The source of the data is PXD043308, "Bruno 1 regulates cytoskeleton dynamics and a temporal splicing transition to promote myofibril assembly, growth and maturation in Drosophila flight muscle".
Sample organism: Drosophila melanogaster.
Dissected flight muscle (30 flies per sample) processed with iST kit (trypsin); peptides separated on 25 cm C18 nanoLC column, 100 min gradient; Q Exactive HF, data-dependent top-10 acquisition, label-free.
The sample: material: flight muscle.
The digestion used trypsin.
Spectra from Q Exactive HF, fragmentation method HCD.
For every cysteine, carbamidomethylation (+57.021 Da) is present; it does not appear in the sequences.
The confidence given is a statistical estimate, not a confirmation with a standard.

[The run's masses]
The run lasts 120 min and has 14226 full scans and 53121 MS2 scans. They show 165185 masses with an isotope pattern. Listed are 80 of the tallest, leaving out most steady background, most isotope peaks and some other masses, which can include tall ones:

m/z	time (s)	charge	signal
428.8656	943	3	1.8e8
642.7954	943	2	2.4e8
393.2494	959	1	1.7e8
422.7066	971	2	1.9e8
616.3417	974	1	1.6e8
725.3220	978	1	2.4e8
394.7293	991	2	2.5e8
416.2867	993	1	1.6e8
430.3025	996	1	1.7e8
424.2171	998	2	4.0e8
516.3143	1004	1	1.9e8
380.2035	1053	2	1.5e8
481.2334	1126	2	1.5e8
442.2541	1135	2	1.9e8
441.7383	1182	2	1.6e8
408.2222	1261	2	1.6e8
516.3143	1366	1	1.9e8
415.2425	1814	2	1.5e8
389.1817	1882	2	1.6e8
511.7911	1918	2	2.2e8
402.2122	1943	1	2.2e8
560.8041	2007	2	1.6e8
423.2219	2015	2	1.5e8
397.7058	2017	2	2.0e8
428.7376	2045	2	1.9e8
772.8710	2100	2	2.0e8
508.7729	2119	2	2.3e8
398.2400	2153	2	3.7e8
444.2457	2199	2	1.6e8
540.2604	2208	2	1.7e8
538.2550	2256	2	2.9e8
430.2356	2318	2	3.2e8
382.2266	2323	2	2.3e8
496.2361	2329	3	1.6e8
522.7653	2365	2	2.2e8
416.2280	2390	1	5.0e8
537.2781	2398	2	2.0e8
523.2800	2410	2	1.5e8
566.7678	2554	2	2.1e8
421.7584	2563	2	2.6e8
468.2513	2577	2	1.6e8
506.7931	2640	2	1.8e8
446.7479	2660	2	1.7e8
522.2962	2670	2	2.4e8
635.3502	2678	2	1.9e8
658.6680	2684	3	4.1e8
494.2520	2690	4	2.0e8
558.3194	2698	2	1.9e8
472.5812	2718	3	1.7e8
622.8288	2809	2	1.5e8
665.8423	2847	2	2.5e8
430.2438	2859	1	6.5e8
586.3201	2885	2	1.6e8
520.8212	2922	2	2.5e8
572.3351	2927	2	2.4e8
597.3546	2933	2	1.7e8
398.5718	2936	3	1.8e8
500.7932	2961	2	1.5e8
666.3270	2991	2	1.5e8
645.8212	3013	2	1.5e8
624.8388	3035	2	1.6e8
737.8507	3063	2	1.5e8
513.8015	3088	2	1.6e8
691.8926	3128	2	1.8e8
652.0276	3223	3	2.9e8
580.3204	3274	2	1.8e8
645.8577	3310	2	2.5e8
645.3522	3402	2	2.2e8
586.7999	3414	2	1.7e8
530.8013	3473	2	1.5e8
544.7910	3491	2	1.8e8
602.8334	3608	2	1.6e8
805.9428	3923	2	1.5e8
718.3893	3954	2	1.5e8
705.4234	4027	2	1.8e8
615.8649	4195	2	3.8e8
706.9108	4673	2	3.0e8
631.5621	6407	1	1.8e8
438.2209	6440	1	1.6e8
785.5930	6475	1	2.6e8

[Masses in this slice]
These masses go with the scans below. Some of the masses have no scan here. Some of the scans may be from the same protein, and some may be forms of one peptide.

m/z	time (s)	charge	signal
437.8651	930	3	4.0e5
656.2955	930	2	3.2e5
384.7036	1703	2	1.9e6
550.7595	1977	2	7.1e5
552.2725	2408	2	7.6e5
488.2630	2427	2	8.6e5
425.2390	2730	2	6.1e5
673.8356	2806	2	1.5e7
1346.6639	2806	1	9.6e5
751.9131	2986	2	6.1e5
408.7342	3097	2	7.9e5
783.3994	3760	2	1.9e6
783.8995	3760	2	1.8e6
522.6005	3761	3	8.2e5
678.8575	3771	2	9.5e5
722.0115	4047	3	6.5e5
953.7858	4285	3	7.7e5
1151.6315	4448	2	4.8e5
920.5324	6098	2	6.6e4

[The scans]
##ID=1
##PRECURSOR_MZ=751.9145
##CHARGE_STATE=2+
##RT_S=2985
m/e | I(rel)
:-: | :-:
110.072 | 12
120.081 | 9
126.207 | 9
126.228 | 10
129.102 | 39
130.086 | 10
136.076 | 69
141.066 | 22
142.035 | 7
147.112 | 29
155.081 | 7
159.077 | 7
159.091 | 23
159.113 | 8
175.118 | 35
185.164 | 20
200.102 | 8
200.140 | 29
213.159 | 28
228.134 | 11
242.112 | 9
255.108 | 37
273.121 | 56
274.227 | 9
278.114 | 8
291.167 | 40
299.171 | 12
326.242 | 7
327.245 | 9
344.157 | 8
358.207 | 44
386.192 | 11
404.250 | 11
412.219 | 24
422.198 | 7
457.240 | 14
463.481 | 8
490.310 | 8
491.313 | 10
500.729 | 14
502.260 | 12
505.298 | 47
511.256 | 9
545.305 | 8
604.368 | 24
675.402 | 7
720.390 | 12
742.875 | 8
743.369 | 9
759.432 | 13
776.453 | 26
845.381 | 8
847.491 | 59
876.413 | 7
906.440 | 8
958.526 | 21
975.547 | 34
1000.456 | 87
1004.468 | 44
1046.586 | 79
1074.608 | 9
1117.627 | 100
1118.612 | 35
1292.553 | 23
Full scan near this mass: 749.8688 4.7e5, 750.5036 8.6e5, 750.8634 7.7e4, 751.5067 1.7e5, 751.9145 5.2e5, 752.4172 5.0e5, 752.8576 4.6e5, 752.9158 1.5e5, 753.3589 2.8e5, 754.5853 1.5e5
Labelled peaks: {"y1": 147.112, "y3": 291.167, "y4": 404.250, "y5": 505.298, "y6": 604.368, "y7": 675.402, "y8": 776.453, "y9": 847.491, "y10": 975.547, "y11": 1046.586, "y12": 1117.627, "b2": 159.077, "b3": 273.121, "b5": 457.240, "y1-H2O": 129.102, "y1-NH3": 130.086, "y8-NH3": 759.432, "y10-NH3": 958.526, "b2-H2O": 141.066, "b3-H2O": 255.108, "b6-NH3": 511.256, "int(AQ)": 200.102, "int(NI-CO)": 200.140, "int(NI)": 228.134, "int(NIA)": 299.171}
Call: GTNIAAQATAVTISGK
Confidence: 0.99
From: Mitochondrial ribosomal protein S11 (mRpS11, Q9VEN6)

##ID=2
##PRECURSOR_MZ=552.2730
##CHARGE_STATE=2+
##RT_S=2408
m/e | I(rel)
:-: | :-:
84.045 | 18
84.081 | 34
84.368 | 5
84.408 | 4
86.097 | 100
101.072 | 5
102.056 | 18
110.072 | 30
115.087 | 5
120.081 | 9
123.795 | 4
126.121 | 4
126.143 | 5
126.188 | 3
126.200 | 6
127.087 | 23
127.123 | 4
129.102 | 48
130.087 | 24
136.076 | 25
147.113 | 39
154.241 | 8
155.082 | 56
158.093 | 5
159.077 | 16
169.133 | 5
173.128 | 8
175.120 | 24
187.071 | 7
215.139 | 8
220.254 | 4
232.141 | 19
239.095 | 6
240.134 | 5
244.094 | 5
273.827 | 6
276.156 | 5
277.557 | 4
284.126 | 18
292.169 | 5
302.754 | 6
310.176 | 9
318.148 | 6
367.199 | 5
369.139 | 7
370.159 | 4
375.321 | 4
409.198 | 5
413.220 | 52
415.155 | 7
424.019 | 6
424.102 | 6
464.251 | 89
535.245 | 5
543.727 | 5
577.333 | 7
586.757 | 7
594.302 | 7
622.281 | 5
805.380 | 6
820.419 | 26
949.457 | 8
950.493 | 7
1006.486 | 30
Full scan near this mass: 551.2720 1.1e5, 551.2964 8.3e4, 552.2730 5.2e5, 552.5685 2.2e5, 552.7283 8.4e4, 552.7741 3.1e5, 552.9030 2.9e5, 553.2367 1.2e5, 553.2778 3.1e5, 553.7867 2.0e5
Labelled peaks: -
Call: unidentified

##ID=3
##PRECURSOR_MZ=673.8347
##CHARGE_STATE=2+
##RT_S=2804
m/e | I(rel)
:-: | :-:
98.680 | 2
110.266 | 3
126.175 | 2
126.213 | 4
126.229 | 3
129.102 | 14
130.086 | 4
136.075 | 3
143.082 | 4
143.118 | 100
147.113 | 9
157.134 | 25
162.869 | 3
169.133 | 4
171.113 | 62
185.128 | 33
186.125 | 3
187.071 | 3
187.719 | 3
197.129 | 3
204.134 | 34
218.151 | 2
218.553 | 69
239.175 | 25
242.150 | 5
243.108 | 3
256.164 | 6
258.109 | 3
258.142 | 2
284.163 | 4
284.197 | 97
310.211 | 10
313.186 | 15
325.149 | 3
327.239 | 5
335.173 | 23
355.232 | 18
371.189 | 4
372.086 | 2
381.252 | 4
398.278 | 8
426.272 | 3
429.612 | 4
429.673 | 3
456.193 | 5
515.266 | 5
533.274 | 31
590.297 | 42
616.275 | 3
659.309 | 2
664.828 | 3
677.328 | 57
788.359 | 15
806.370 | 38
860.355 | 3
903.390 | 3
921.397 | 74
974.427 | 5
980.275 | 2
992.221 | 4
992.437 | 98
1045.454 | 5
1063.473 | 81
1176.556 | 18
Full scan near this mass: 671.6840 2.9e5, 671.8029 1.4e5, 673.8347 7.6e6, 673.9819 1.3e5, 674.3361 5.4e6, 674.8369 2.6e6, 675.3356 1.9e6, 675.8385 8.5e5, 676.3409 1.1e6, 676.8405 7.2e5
Labelled peaks: {"y1": 147.113, "y2": 204.134, "y3": 335.173, "y5": 533.274, "y6": 590.297, "y7": 677.328, "y8": 806.370, "y9": 921.397, "y10": 992.437, "y11": 1063.473, "y12": 1176.556, "b2": 171.113, "b3": 284.197, "b4": 355.232, "b5": 426.272, "y1-H2O": 129.102, "y1-NH3": 130.086, "y2-H2O": 186.125, "y5-H2O": 515.266, "y8-H2O": 788.359, "y9-H2O": 903.390, "y10-H2O": 974.427, "y11-H2O": 1045.454, "a2": 143.118, "a4": 327.239, "a5": 398.278, "parent-H2O^2": 664.828, "int(AA)": 143.082, "int(LA-CO)": 157.134, "int(LA)": 185.128, "int(AD)": 187.071, "int(LAA)": 256.164, "int(AAD)": 258.109, "int(LAAD)": 371.189}
Call: GILAADESGPTMGK
Confidence: 0.99
From: Fructose-bisphosphate aldolase (Ald1, P07764)

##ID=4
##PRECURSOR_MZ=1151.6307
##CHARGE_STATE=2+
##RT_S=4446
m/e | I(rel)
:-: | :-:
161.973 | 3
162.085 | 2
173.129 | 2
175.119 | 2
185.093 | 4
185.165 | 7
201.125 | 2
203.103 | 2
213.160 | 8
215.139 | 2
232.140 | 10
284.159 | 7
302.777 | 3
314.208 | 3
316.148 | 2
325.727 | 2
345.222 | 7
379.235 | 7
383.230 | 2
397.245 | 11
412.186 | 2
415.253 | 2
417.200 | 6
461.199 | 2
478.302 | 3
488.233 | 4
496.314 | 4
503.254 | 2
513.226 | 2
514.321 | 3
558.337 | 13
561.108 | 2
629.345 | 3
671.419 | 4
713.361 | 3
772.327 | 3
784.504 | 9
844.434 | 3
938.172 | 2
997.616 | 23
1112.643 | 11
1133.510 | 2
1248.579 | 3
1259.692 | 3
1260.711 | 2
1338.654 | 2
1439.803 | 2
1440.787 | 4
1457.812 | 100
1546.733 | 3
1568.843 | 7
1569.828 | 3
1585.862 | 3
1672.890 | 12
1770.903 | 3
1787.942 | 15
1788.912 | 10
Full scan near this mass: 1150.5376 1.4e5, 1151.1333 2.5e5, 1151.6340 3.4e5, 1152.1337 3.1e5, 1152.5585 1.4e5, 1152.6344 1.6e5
Labelled peaks: {"y1": 175.119, "y2": 232.140, "y3": 345.222, "y5": 558.337, "y6": 671.419, "y7": 784.504, "y10": 997.616, "y11": 1112.643, "y12": 1259.692, "y14": 1457.812, "y15": 1585.862, "y16": 1672.890, "y17": 1787.942, "b2": 213.160, "b3": 314.208, "b4": 415.253, "b5": 514.321, "b6": 629.345, "b8": 844.434, "y14-H2O": 1439.803, "y14-NH3": 1440.787, "y15-NH3": 1568.843, "y17-NH3": 1770.903, "b4-H2O": 397.245, "b5-H2O": 496.314, "a2": 185.165, "int(TV-CO)": 173.129, "int(TT-H2O)": 185.093, "int(TV)": 201.125, "int(TT)": 203.103, "int(IT)": 215.139, "int(TVD)": 316.148, "int(TTVD)": 417.200, "int(PTFD)": 461.199}
Call: VITTVDSQPTFDGGVLINVLGR with an M+1 precursor
Confidence: 0.99
From: NTF2-related export protein (Ntf-2, Q9VRD6)

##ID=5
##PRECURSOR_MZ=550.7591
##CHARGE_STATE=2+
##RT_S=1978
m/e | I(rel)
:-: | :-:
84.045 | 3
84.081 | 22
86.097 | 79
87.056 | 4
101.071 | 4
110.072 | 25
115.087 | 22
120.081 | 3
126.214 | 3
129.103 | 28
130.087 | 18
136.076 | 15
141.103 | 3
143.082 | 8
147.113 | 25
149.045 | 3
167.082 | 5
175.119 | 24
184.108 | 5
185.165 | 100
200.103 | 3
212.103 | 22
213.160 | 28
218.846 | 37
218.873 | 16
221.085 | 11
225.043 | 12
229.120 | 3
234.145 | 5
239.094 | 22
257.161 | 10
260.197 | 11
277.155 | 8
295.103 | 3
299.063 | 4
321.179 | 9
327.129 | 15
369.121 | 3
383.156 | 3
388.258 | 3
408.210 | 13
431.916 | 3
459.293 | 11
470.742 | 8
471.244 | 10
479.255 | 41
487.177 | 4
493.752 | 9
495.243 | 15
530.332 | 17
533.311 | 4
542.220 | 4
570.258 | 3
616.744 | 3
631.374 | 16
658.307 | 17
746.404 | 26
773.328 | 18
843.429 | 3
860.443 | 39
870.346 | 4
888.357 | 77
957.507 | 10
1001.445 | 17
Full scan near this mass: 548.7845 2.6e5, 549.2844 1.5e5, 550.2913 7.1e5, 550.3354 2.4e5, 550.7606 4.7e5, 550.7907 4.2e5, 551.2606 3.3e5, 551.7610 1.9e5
Labelled peaks: {"y1": 147.113, "y2": 234.145, "y3": 321.179, "y4": 408.210, "y5": 495.243, "y6": 658.307, "y7": 773.328, "y8": 888.357, "y9": 1001.445, "b2": 213.160, "y1-H2O": 129.103, "y1-NH3": 130.087, "y8-H2O": 870.346, "a2": 185.165, "int(LD)": 229.120, "Imm-K-NH3": 84.081, "Imm-L/I": 86.097, "Imm-Y": 136.076}
Call: VLDDYSSSSK
Confidence: 0.99
From: RE24907p (Saf-B, Q8IGV1)

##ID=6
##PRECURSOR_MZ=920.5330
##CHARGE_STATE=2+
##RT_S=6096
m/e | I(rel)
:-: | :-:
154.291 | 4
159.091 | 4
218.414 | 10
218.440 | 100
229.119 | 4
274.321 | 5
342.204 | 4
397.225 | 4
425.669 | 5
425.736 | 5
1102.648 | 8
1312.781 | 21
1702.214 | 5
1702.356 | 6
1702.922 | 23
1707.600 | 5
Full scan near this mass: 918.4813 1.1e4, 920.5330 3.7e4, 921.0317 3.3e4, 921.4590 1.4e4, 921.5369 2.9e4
Labelled peaks: {"y10": 1102.648, "y12": 1312.781, "b2": 229.119, "b3": 342.204, "Imm-W": 159.091}
Call: DLIWPIPFAAVVMLVR
Confidence: 0.90
From: LD18904p (schlank, Q9W423)

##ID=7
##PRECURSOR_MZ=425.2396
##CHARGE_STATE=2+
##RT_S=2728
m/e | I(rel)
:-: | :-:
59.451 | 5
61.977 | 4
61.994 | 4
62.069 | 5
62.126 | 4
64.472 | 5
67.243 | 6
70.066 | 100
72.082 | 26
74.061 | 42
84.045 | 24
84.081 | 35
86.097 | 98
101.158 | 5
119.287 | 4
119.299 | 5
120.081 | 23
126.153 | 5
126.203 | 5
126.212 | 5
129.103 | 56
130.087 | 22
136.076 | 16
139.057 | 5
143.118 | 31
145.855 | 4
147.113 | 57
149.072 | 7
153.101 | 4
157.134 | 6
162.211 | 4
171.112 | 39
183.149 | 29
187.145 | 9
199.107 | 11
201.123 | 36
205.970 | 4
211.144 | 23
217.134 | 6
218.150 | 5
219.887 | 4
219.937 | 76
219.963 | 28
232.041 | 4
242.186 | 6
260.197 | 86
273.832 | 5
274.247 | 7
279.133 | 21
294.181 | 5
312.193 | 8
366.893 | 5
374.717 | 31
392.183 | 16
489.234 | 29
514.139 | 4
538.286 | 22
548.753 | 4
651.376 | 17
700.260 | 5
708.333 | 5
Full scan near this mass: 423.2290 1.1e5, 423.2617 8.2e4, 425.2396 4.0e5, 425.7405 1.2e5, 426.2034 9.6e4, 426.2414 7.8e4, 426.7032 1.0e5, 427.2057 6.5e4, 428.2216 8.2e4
Labelled peaks: {"y1": 147.113, "y2": 260.197, "y4": 538.286, "y5": 651.376, "y6^2": 374.717, "b2": 199.107, "b3": 312.193, "y1-H2O": 129.103, "y1-NH3": 130.087, "y2-H2O": 242.186, "b3-H2O": 294.181, "a1": 74.061, "a2": 171.112, "int(PL-CO)": 183.149, "int(PL)": 211.144, "int(LYD)": 392.183, "int(PLYD)": 489.234, "Imm-P": 70.066, "Imm-K-NH3": 84.081, "Imm-L/I": 86.097, "Imm-Y": 136.076}
Call: TPLYDLK
Confidence: 0.98
From: Protein MEMO1 (dMEMO, Q9VG04)

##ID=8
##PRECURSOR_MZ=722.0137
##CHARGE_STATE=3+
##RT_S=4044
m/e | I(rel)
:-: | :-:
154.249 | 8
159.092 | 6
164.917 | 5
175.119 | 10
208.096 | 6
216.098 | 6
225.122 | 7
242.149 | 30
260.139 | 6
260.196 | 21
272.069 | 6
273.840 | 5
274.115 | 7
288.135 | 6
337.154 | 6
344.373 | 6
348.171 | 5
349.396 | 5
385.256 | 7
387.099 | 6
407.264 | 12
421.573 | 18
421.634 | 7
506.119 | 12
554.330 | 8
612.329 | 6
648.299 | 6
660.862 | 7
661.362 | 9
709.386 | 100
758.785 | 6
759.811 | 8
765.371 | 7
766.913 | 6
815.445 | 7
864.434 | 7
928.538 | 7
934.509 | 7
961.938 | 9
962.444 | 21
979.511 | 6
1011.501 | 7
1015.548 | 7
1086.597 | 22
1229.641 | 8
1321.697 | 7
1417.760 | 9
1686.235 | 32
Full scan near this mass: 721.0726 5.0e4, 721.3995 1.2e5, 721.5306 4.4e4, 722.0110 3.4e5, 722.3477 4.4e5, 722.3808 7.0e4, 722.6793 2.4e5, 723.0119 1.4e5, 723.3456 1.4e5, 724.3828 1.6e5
Labelled peaks: {"y2": 260.196, "y3": 407.264, "y4": 554.330, "y8": 1015.548, "y9": 1086.597, "y10^2": 612.329, "y11^2": 660.862, "y12": 1417.760, "y12^2": 709.386, "y16^2": 961.938, "b2": 242.149, "b2-NH3": 225.122, "int(SQ)": 216.098, "int(CDDD)": 506.119, "y11^2+i": 661.362}
Call: LQCDDDPPHAFSQVFFLK
Confidence: 0.99
From: NTF2-related export protein (Ntf-2, Q9VRD6)

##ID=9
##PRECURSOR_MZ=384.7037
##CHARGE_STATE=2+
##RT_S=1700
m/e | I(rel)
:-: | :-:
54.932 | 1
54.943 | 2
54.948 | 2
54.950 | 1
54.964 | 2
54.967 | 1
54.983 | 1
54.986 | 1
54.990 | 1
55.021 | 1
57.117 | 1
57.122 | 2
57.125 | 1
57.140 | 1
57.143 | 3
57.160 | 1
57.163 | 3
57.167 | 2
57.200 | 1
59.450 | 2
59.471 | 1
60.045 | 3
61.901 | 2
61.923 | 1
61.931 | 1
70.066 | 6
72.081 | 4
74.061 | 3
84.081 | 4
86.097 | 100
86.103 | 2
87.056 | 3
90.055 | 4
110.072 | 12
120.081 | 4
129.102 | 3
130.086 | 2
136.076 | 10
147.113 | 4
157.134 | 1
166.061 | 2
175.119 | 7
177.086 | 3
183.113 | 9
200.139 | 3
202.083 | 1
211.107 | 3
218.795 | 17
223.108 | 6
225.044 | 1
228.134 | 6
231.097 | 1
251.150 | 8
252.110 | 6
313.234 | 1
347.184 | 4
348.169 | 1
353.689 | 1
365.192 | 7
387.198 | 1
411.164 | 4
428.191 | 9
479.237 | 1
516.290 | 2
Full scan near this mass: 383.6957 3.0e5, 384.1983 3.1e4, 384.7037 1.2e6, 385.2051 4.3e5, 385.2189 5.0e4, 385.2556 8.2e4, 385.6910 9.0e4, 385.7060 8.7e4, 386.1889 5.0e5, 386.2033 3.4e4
Labelled peaks: {"y1": 90.055, "y2": 177.086, "y4": 428.191, "b2": 228.134, "y4-NH3": 411.164, "b2-NH3": 211.107, "a2": 200.139, "int(NS)": 202.083, "int(IH)": 251.150, "int(HN)": 252.110, "int(NIH)": 365.192, "int(NIHN)": 479.237, "Imm-S": 60.045, "Imm-L/I": 86.097, "Imm-N": 87.056, "Imm-H": 110.072}
Call: LNIHNSA
Confidence: 0.80
Other candidates: something else, 0.20
From: NTF2-related export protein (Ntf-2, Q9VRD6), if the peptide is right

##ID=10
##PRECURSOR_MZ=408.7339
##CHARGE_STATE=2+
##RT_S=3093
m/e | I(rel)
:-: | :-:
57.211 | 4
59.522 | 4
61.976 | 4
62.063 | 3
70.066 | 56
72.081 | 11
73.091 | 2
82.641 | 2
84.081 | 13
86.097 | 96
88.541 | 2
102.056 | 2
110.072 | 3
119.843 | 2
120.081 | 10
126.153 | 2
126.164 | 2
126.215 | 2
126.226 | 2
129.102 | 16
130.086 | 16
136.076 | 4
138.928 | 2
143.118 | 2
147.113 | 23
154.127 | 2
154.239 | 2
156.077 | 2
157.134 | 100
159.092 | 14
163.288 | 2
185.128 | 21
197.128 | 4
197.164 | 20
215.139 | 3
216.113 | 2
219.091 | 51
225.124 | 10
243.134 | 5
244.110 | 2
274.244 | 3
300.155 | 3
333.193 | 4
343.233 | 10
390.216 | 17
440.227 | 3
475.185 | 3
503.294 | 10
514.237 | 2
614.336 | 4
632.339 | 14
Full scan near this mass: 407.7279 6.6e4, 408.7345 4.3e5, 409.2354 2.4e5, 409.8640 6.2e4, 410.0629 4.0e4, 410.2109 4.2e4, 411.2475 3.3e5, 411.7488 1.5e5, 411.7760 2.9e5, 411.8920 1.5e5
Labelled peaks: {"y1": 147.113, "y2": 333.193, "y3": 390.216, "y4": 503.294, "y5": 632.339, "b2": 185.128, "y1-H2O": 129.102, "y1-NH3": 130.086, "y5-H2O": 614.336, "a2": 157.134, "int(IE-CO)": 215.139, "int(GW-CO)": 216.113, "int(IE-H2O)": 225.124, "int(IE)": 243.134, "int(GW)": 244.110, "int(ELG)": 300.155, "Imm-K-NH3": 84.081, "Imm-L/I": 86.097, "Imm-E": 102.056, "Imm-W": 159.092}
Call: AIELGWK
Confidence: 0.99
From: Mitochondrial ribosomal protein S11 (mRpS11, Q9VEN6)

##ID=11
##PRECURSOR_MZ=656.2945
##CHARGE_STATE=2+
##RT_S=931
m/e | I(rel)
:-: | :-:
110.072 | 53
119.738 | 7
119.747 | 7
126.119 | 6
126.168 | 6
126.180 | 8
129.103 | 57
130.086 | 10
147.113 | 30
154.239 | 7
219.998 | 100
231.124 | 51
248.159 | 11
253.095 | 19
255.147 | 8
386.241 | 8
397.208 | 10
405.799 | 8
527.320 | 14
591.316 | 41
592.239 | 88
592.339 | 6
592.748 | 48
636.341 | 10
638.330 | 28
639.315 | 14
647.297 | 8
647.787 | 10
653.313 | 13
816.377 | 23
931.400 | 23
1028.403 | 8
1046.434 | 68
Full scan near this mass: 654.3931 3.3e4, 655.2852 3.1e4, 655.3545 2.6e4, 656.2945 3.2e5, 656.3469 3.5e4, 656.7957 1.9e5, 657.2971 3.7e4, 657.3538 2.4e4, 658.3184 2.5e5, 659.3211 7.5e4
Labelled peaks: {"y1": 147.113, "y2": 248.159, "y7": 653.313, "y8": 816.377, "y9": 931.400, "y10": 1046.434, "y11^2": 592.239, "y1-H2O": 129.103, "y1-NH3": 130.086, "y10-H2O": 1028.403, "parent-H2O^2": 647.297, "parent-NH3^2": 647.787, "int(HD)": 253.095, "Imm-H": 110.072}
Call: KHDDYGSSSSTK
Confidence: 0.99
From: RE24907p (Saf-B, Q8IGV1)

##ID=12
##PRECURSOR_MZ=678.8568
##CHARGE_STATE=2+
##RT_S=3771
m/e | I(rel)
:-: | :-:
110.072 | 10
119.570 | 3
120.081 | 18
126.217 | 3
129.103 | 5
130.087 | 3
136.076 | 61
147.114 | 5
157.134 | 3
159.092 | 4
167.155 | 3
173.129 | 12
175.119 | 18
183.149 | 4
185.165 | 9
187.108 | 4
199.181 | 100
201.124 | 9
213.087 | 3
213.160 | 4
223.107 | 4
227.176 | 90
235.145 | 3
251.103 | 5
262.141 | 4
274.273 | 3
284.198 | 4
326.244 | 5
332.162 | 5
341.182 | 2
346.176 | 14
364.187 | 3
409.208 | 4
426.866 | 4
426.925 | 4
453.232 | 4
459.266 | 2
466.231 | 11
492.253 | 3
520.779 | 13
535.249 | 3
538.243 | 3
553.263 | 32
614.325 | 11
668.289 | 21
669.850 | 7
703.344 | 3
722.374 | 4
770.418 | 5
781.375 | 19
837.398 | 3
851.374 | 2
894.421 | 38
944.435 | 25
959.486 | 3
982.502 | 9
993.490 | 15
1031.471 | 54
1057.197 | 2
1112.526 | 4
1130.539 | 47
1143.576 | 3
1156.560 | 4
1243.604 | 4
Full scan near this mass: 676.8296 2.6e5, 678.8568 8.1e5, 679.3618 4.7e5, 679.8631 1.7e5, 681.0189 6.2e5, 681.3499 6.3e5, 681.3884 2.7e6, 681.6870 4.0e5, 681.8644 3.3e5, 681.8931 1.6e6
Labelled peaks: {"y1": 147.114, "y2": 262.141, "y3": 409.208, "y4": 466.231, "y5": 553.263, "y6": 668.289, "y7": 781.375, "y8": 944.435, "y9": 1031.471, "y10": 1130.539, "b2": 227.176, "b3": 326.244, "y1-H2O": 129.103, "y1-NH3": 130.087, "y5-H2O": 535.249, "y10-H2O": 1112.526, "a2": 199.181, "parent-H2O^2": 669.850, "int(LV-CO)": 185.165, "int(VS)": 187.108, "int(LV)": 213.160, "int(SY-CO)": 223.107, "int(SY)": 251.103, "int(SYI-H2O)": 346.176, "int(SYI)": 364.187, "Imm-F": 120.081, "Imm-Y": 136.076}
Call: LLVSYIDSGFDK
Confidence: 0.99
From: Uncharacterized protein, isoform E (Dmel\CG1674, Q9V4C1)

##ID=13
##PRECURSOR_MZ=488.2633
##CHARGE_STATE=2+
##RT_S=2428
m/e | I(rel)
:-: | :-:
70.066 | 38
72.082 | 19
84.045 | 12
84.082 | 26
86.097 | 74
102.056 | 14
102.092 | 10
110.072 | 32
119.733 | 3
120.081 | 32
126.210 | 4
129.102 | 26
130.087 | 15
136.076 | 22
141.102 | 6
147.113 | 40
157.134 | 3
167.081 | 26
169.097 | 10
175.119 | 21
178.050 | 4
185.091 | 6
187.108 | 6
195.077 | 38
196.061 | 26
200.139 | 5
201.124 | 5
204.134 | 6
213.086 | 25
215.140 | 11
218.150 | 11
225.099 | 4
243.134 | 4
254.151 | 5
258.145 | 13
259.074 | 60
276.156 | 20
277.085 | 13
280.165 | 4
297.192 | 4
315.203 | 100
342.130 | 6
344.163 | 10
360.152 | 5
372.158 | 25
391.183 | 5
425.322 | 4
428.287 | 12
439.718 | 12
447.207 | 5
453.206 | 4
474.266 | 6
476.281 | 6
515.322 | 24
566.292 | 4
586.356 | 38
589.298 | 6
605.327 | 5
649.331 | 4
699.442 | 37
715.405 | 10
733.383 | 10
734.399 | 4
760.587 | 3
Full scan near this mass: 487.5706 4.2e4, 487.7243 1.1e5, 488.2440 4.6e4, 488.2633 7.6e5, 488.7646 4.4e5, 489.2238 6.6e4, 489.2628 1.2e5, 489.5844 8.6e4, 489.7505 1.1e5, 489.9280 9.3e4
Labelled peaks: {"y1": 147.113, "y2": 218.150, "y3": 315.203, "y4": 428.287, "y5": 515.322, "y6": 586.356, "y7": 699.442, "b2": 277.085, "y1-H2O": 129.102, "y1-NH3": 130.087, "y2-H2O": 200.139, "y2-NH3": 201.124, "y3-H2O": 297.192, "b2-CH4SO": 213.086, "b2-H2O": 259.074, "b3-H2O": 372.158, "a1": 102.056, "int(PA-CO)": 141.102, "int(PA)": 169.097, "Imm-P": 70.066, "Imm-E-H2O": 84.045, "Imm-K-NH3": 84.082, "Imm-L/I": 86.097}
Call: EM(+15.99)LASLPAK
Confidence: 0.99
From: Mitochondrial ribosomal protein S11 (mRpS11, Q9VEN6)

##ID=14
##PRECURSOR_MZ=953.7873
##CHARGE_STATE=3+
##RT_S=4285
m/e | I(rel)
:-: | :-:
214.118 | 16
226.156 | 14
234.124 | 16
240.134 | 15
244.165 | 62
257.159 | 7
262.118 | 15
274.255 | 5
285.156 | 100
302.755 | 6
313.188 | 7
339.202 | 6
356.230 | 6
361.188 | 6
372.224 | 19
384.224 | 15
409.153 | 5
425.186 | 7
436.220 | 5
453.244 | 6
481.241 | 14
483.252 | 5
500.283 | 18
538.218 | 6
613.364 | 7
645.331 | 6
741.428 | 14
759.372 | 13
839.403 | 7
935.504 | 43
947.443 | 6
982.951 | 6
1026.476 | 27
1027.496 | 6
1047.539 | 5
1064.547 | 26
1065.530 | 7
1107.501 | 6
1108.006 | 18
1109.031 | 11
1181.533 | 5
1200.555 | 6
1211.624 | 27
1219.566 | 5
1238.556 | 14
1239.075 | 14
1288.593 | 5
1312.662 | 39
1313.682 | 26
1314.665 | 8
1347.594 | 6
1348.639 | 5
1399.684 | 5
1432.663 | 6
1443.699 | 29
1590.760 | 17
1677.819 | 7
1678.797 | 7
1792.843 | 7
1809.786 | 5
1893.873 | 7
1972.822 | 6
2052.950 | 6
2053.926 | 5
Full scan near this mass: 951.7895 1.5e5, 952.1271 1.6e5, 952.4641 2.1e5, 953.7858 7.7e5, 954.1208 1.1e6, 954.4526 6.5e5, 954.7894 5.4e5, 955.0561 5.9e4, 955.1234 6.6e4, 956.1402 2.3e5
Labelled peaks: {"y2": 244.165, "y4": 372.224, "y5": 500.283, "y6": 613.364, "y7": 741.428, "y9": 935.504, "y10": 1064.547, "y11": 1211.624, "y12": 1312.662, "y13": 1443.699, "y14": 1590.760, "y15": 1677.819, "y15^2": 839.403, "y16": 1792.843, "y17": 1893.873, "y17^2": 947.443, "y18^2": 982.951, "y19^2": 1026.476, "y20^2": 1108.006, "y21^2": 1181.533, "y22^2": 1238.556, "b3": 285.156, "b4": 384.224, "b6": 645.331, "y2-H2O": 226.156, "y5-NH3": 483.252, "b5-NH3": 481.241, "a3": 257.159, "a4": 356.230, "int(NV)": 214.118, "int(NF-CO)": 234.124, "int(NF)": 262.118, "int(NVV)": 313.188, "int(VNF)": 361.188}
Call: ANVVNFYSATDSFMTFEGHQIQGAPK
Confidence: 0.99
From: NTF2-related export protein (Ntf-2, Q9VRD6)

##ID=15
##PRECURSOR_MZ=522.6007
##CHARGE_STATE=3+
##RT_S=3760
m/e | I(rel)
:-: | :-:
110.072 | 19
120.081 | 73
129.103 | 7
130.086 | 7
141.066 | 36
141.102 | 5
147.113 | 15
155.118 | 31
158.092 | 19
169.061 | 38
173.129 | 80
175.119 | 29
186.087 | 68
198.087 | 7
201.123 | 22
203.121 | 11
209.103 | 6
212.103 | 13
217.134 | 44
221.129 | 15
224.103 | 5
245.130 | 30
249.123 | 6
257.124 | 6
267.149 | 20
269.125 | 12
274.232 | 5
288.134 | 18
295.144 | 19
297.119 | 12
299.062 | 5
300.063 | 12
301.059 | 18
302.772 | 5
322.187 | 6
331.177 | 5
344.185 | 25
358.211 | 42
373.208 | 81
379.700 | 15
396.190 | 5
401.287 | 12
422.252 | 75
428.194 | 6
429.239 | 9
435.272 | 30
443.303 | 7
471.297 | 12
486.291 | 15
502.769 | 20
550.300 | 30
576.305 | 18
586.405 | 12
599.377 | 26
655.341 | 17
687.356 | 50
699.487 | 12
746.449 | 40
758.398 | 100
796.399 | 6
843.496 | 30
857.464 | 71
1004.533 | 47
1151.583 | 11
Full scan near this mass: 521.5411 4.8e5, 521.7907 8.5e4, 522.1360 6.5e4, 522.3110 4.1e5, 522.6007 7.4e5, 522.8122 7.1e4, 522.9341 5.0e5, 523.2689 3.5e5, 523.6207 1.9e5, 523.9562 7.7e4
Labelled peaks: {"y1": 175.119, "y2": 322.187, "y3": 435.272, "y4": 550.300, "y5": 687.356, "y5^2": 344.185, "y6": 758.398, "y6^2": 379.700, "y7": 857.464, "y7^2": 429.239, "y8": 1004.533, "y8^2": 502.769, "y9": 1151.583, "y9^2": 576.305, "y11^2": 655.341, "b2": 186.087, "b3": 257.124, "b2-NH3": 169.061, "b4-NH3": 297.119, "a2": 158.092, "int(AH)": 209.103, "int(TF-CO)": 221.129, "int(TF)": 249.123, "int(FF-CO)": 267.149, "int(FF)": 295.144, "int(TFF)": 396.190, "Imm-H": 110.072, "Imm-F": 120.081}
Call: ANAGTFFVAHDIFR
Confidence: 0.99
From: NTF2-related export protein (Ntf-2, Q9VRD6)

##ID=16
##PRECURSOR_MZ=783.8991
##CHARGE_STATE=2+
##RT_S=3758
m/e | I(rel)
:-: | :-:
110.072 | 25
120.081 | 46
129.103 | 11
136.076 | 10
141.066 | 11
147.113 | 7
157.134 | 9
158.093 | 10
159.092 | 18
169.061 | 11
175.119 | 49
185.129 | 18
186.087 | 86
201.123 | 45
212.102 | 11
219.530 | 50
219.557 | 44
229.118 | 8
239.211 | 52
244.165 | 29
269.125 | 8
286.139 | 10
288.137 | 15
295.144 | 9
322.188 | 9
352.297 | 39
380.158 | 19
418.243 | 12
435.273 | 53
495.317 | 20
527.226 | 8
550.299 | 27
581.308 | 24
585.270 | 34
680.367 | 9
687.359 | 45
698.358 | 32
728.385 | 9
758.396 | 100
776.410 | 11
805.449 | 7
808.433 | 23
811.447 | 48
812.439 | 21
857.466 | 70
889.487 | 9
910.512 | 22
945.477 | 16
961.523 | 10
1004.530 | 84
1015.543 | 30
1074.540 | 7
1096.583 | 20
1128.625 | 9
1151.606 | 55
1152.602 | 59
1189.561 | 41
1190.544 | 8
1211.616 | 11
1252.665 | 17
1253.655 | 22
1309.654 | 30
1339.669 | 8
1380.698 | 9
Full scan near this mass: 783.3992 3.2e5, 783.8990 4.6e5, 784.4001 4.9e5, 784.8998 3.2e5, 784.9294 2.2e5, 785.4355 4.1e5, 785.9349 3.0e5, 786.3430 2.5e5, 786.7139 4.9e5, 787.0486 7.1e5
Labelled peaks: {"y1": 175.119, "y2": 322.188, "y3": 435.273, "y4": 550.299, "y5": 687.359, "y6": 758.396, "y7": 857.466, "y8": 1004.530, "y9": 1151.606, "y10": 1252.665, "y11": 1309.654, "y12": 1380.698, "b2": 186.087, "y3-NH3": 418.243, "b2-NH3": 169.061, "a2": 158.093, "int(DI-CO)": 201.123, "int(DI)": 229.118, "int(FF)": 295.144, "Imm-H": 110.072, "Imm-F": 120.081, "y9+i": 1152.602}
Call: ANAGTFFVAHDIFR with an M+1 precursor
Confidence: 0.99
From: NTF2-related export protein (Ntf-2, Q9VRD6)

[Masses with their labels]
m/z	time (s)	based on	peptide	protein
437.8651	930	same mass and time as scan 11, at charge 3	KHDDYGSSSSTK	Saf-B
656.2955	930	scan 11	KHDDYGSSSSTK	Saf-B
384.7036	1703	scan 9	LNIHNSA (uncertain)	Ntf-2, if the peptide is right
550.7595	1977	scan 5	VLDDYSSSSK	Saf-B
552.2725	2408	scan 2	no label	-
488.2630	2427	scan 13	EM(+15.99)LASLPAK	mRpS11
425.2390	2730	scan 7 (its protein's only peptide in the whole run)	TPLYDLK	dMEMO (rests on one peptide)
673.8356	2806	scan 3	GILAADESGPTMGK	Ald1
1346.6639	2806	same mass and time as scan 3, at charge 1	GILAADESGPTMGK	Ald1
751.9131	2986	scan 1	GTNIAAQATAVTISGK	mRpS11
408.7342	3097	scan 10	AIELGWK	mRpS11
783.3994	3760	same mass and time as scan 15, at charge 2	ANAGTFFVAHDIFR	Ntf-2
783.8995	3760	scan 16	ANAGTFFVAHDIFR with an M+1 precursor	Ntf-2
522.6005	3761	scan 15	ANAGTFFVAHDIFR	Ntf-2
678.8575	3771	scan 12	LLVSYIDSGFDK	Uncharacterized protein, isoform E (Q9V4C1)
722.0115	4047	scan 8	LQCDDDPPHAFSQVFFLK	Ntf-2
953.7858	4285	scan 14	ANVVNFYSATDSFMTFEGHQIQGAPK	Ntf-2
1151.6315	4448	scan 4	VITTVDSQPTFDGGVLINVLGR with an M+1 precursor	Ntf-2
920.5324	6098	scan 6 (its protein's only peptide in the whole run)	DLIWPIPFAAVVMLVR	schlank (rests on one peptide)

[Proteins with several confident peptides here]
- Scans 1, 10 and 13: 3 peptides of Mitochondrial ribosomal protein S11 (mRpS11, Q9VEN6). These scans cover residues 40-48 and 129-151 of its 200 residues.
- Scans 4, 8, 14, 15 and 16: 4 peptides of NTF2-related export protein (Ntf-2, Q9VRD6). These scans cover residues 29-54 and 70-123 of its 130 residues. Scan 9 may belong here too.
- Scans 5 and 11: 2 peptides of RE24907p (Saf-B, Q8IGV1). These scans cover residues 717-728 and 730-739 of its 977 residues.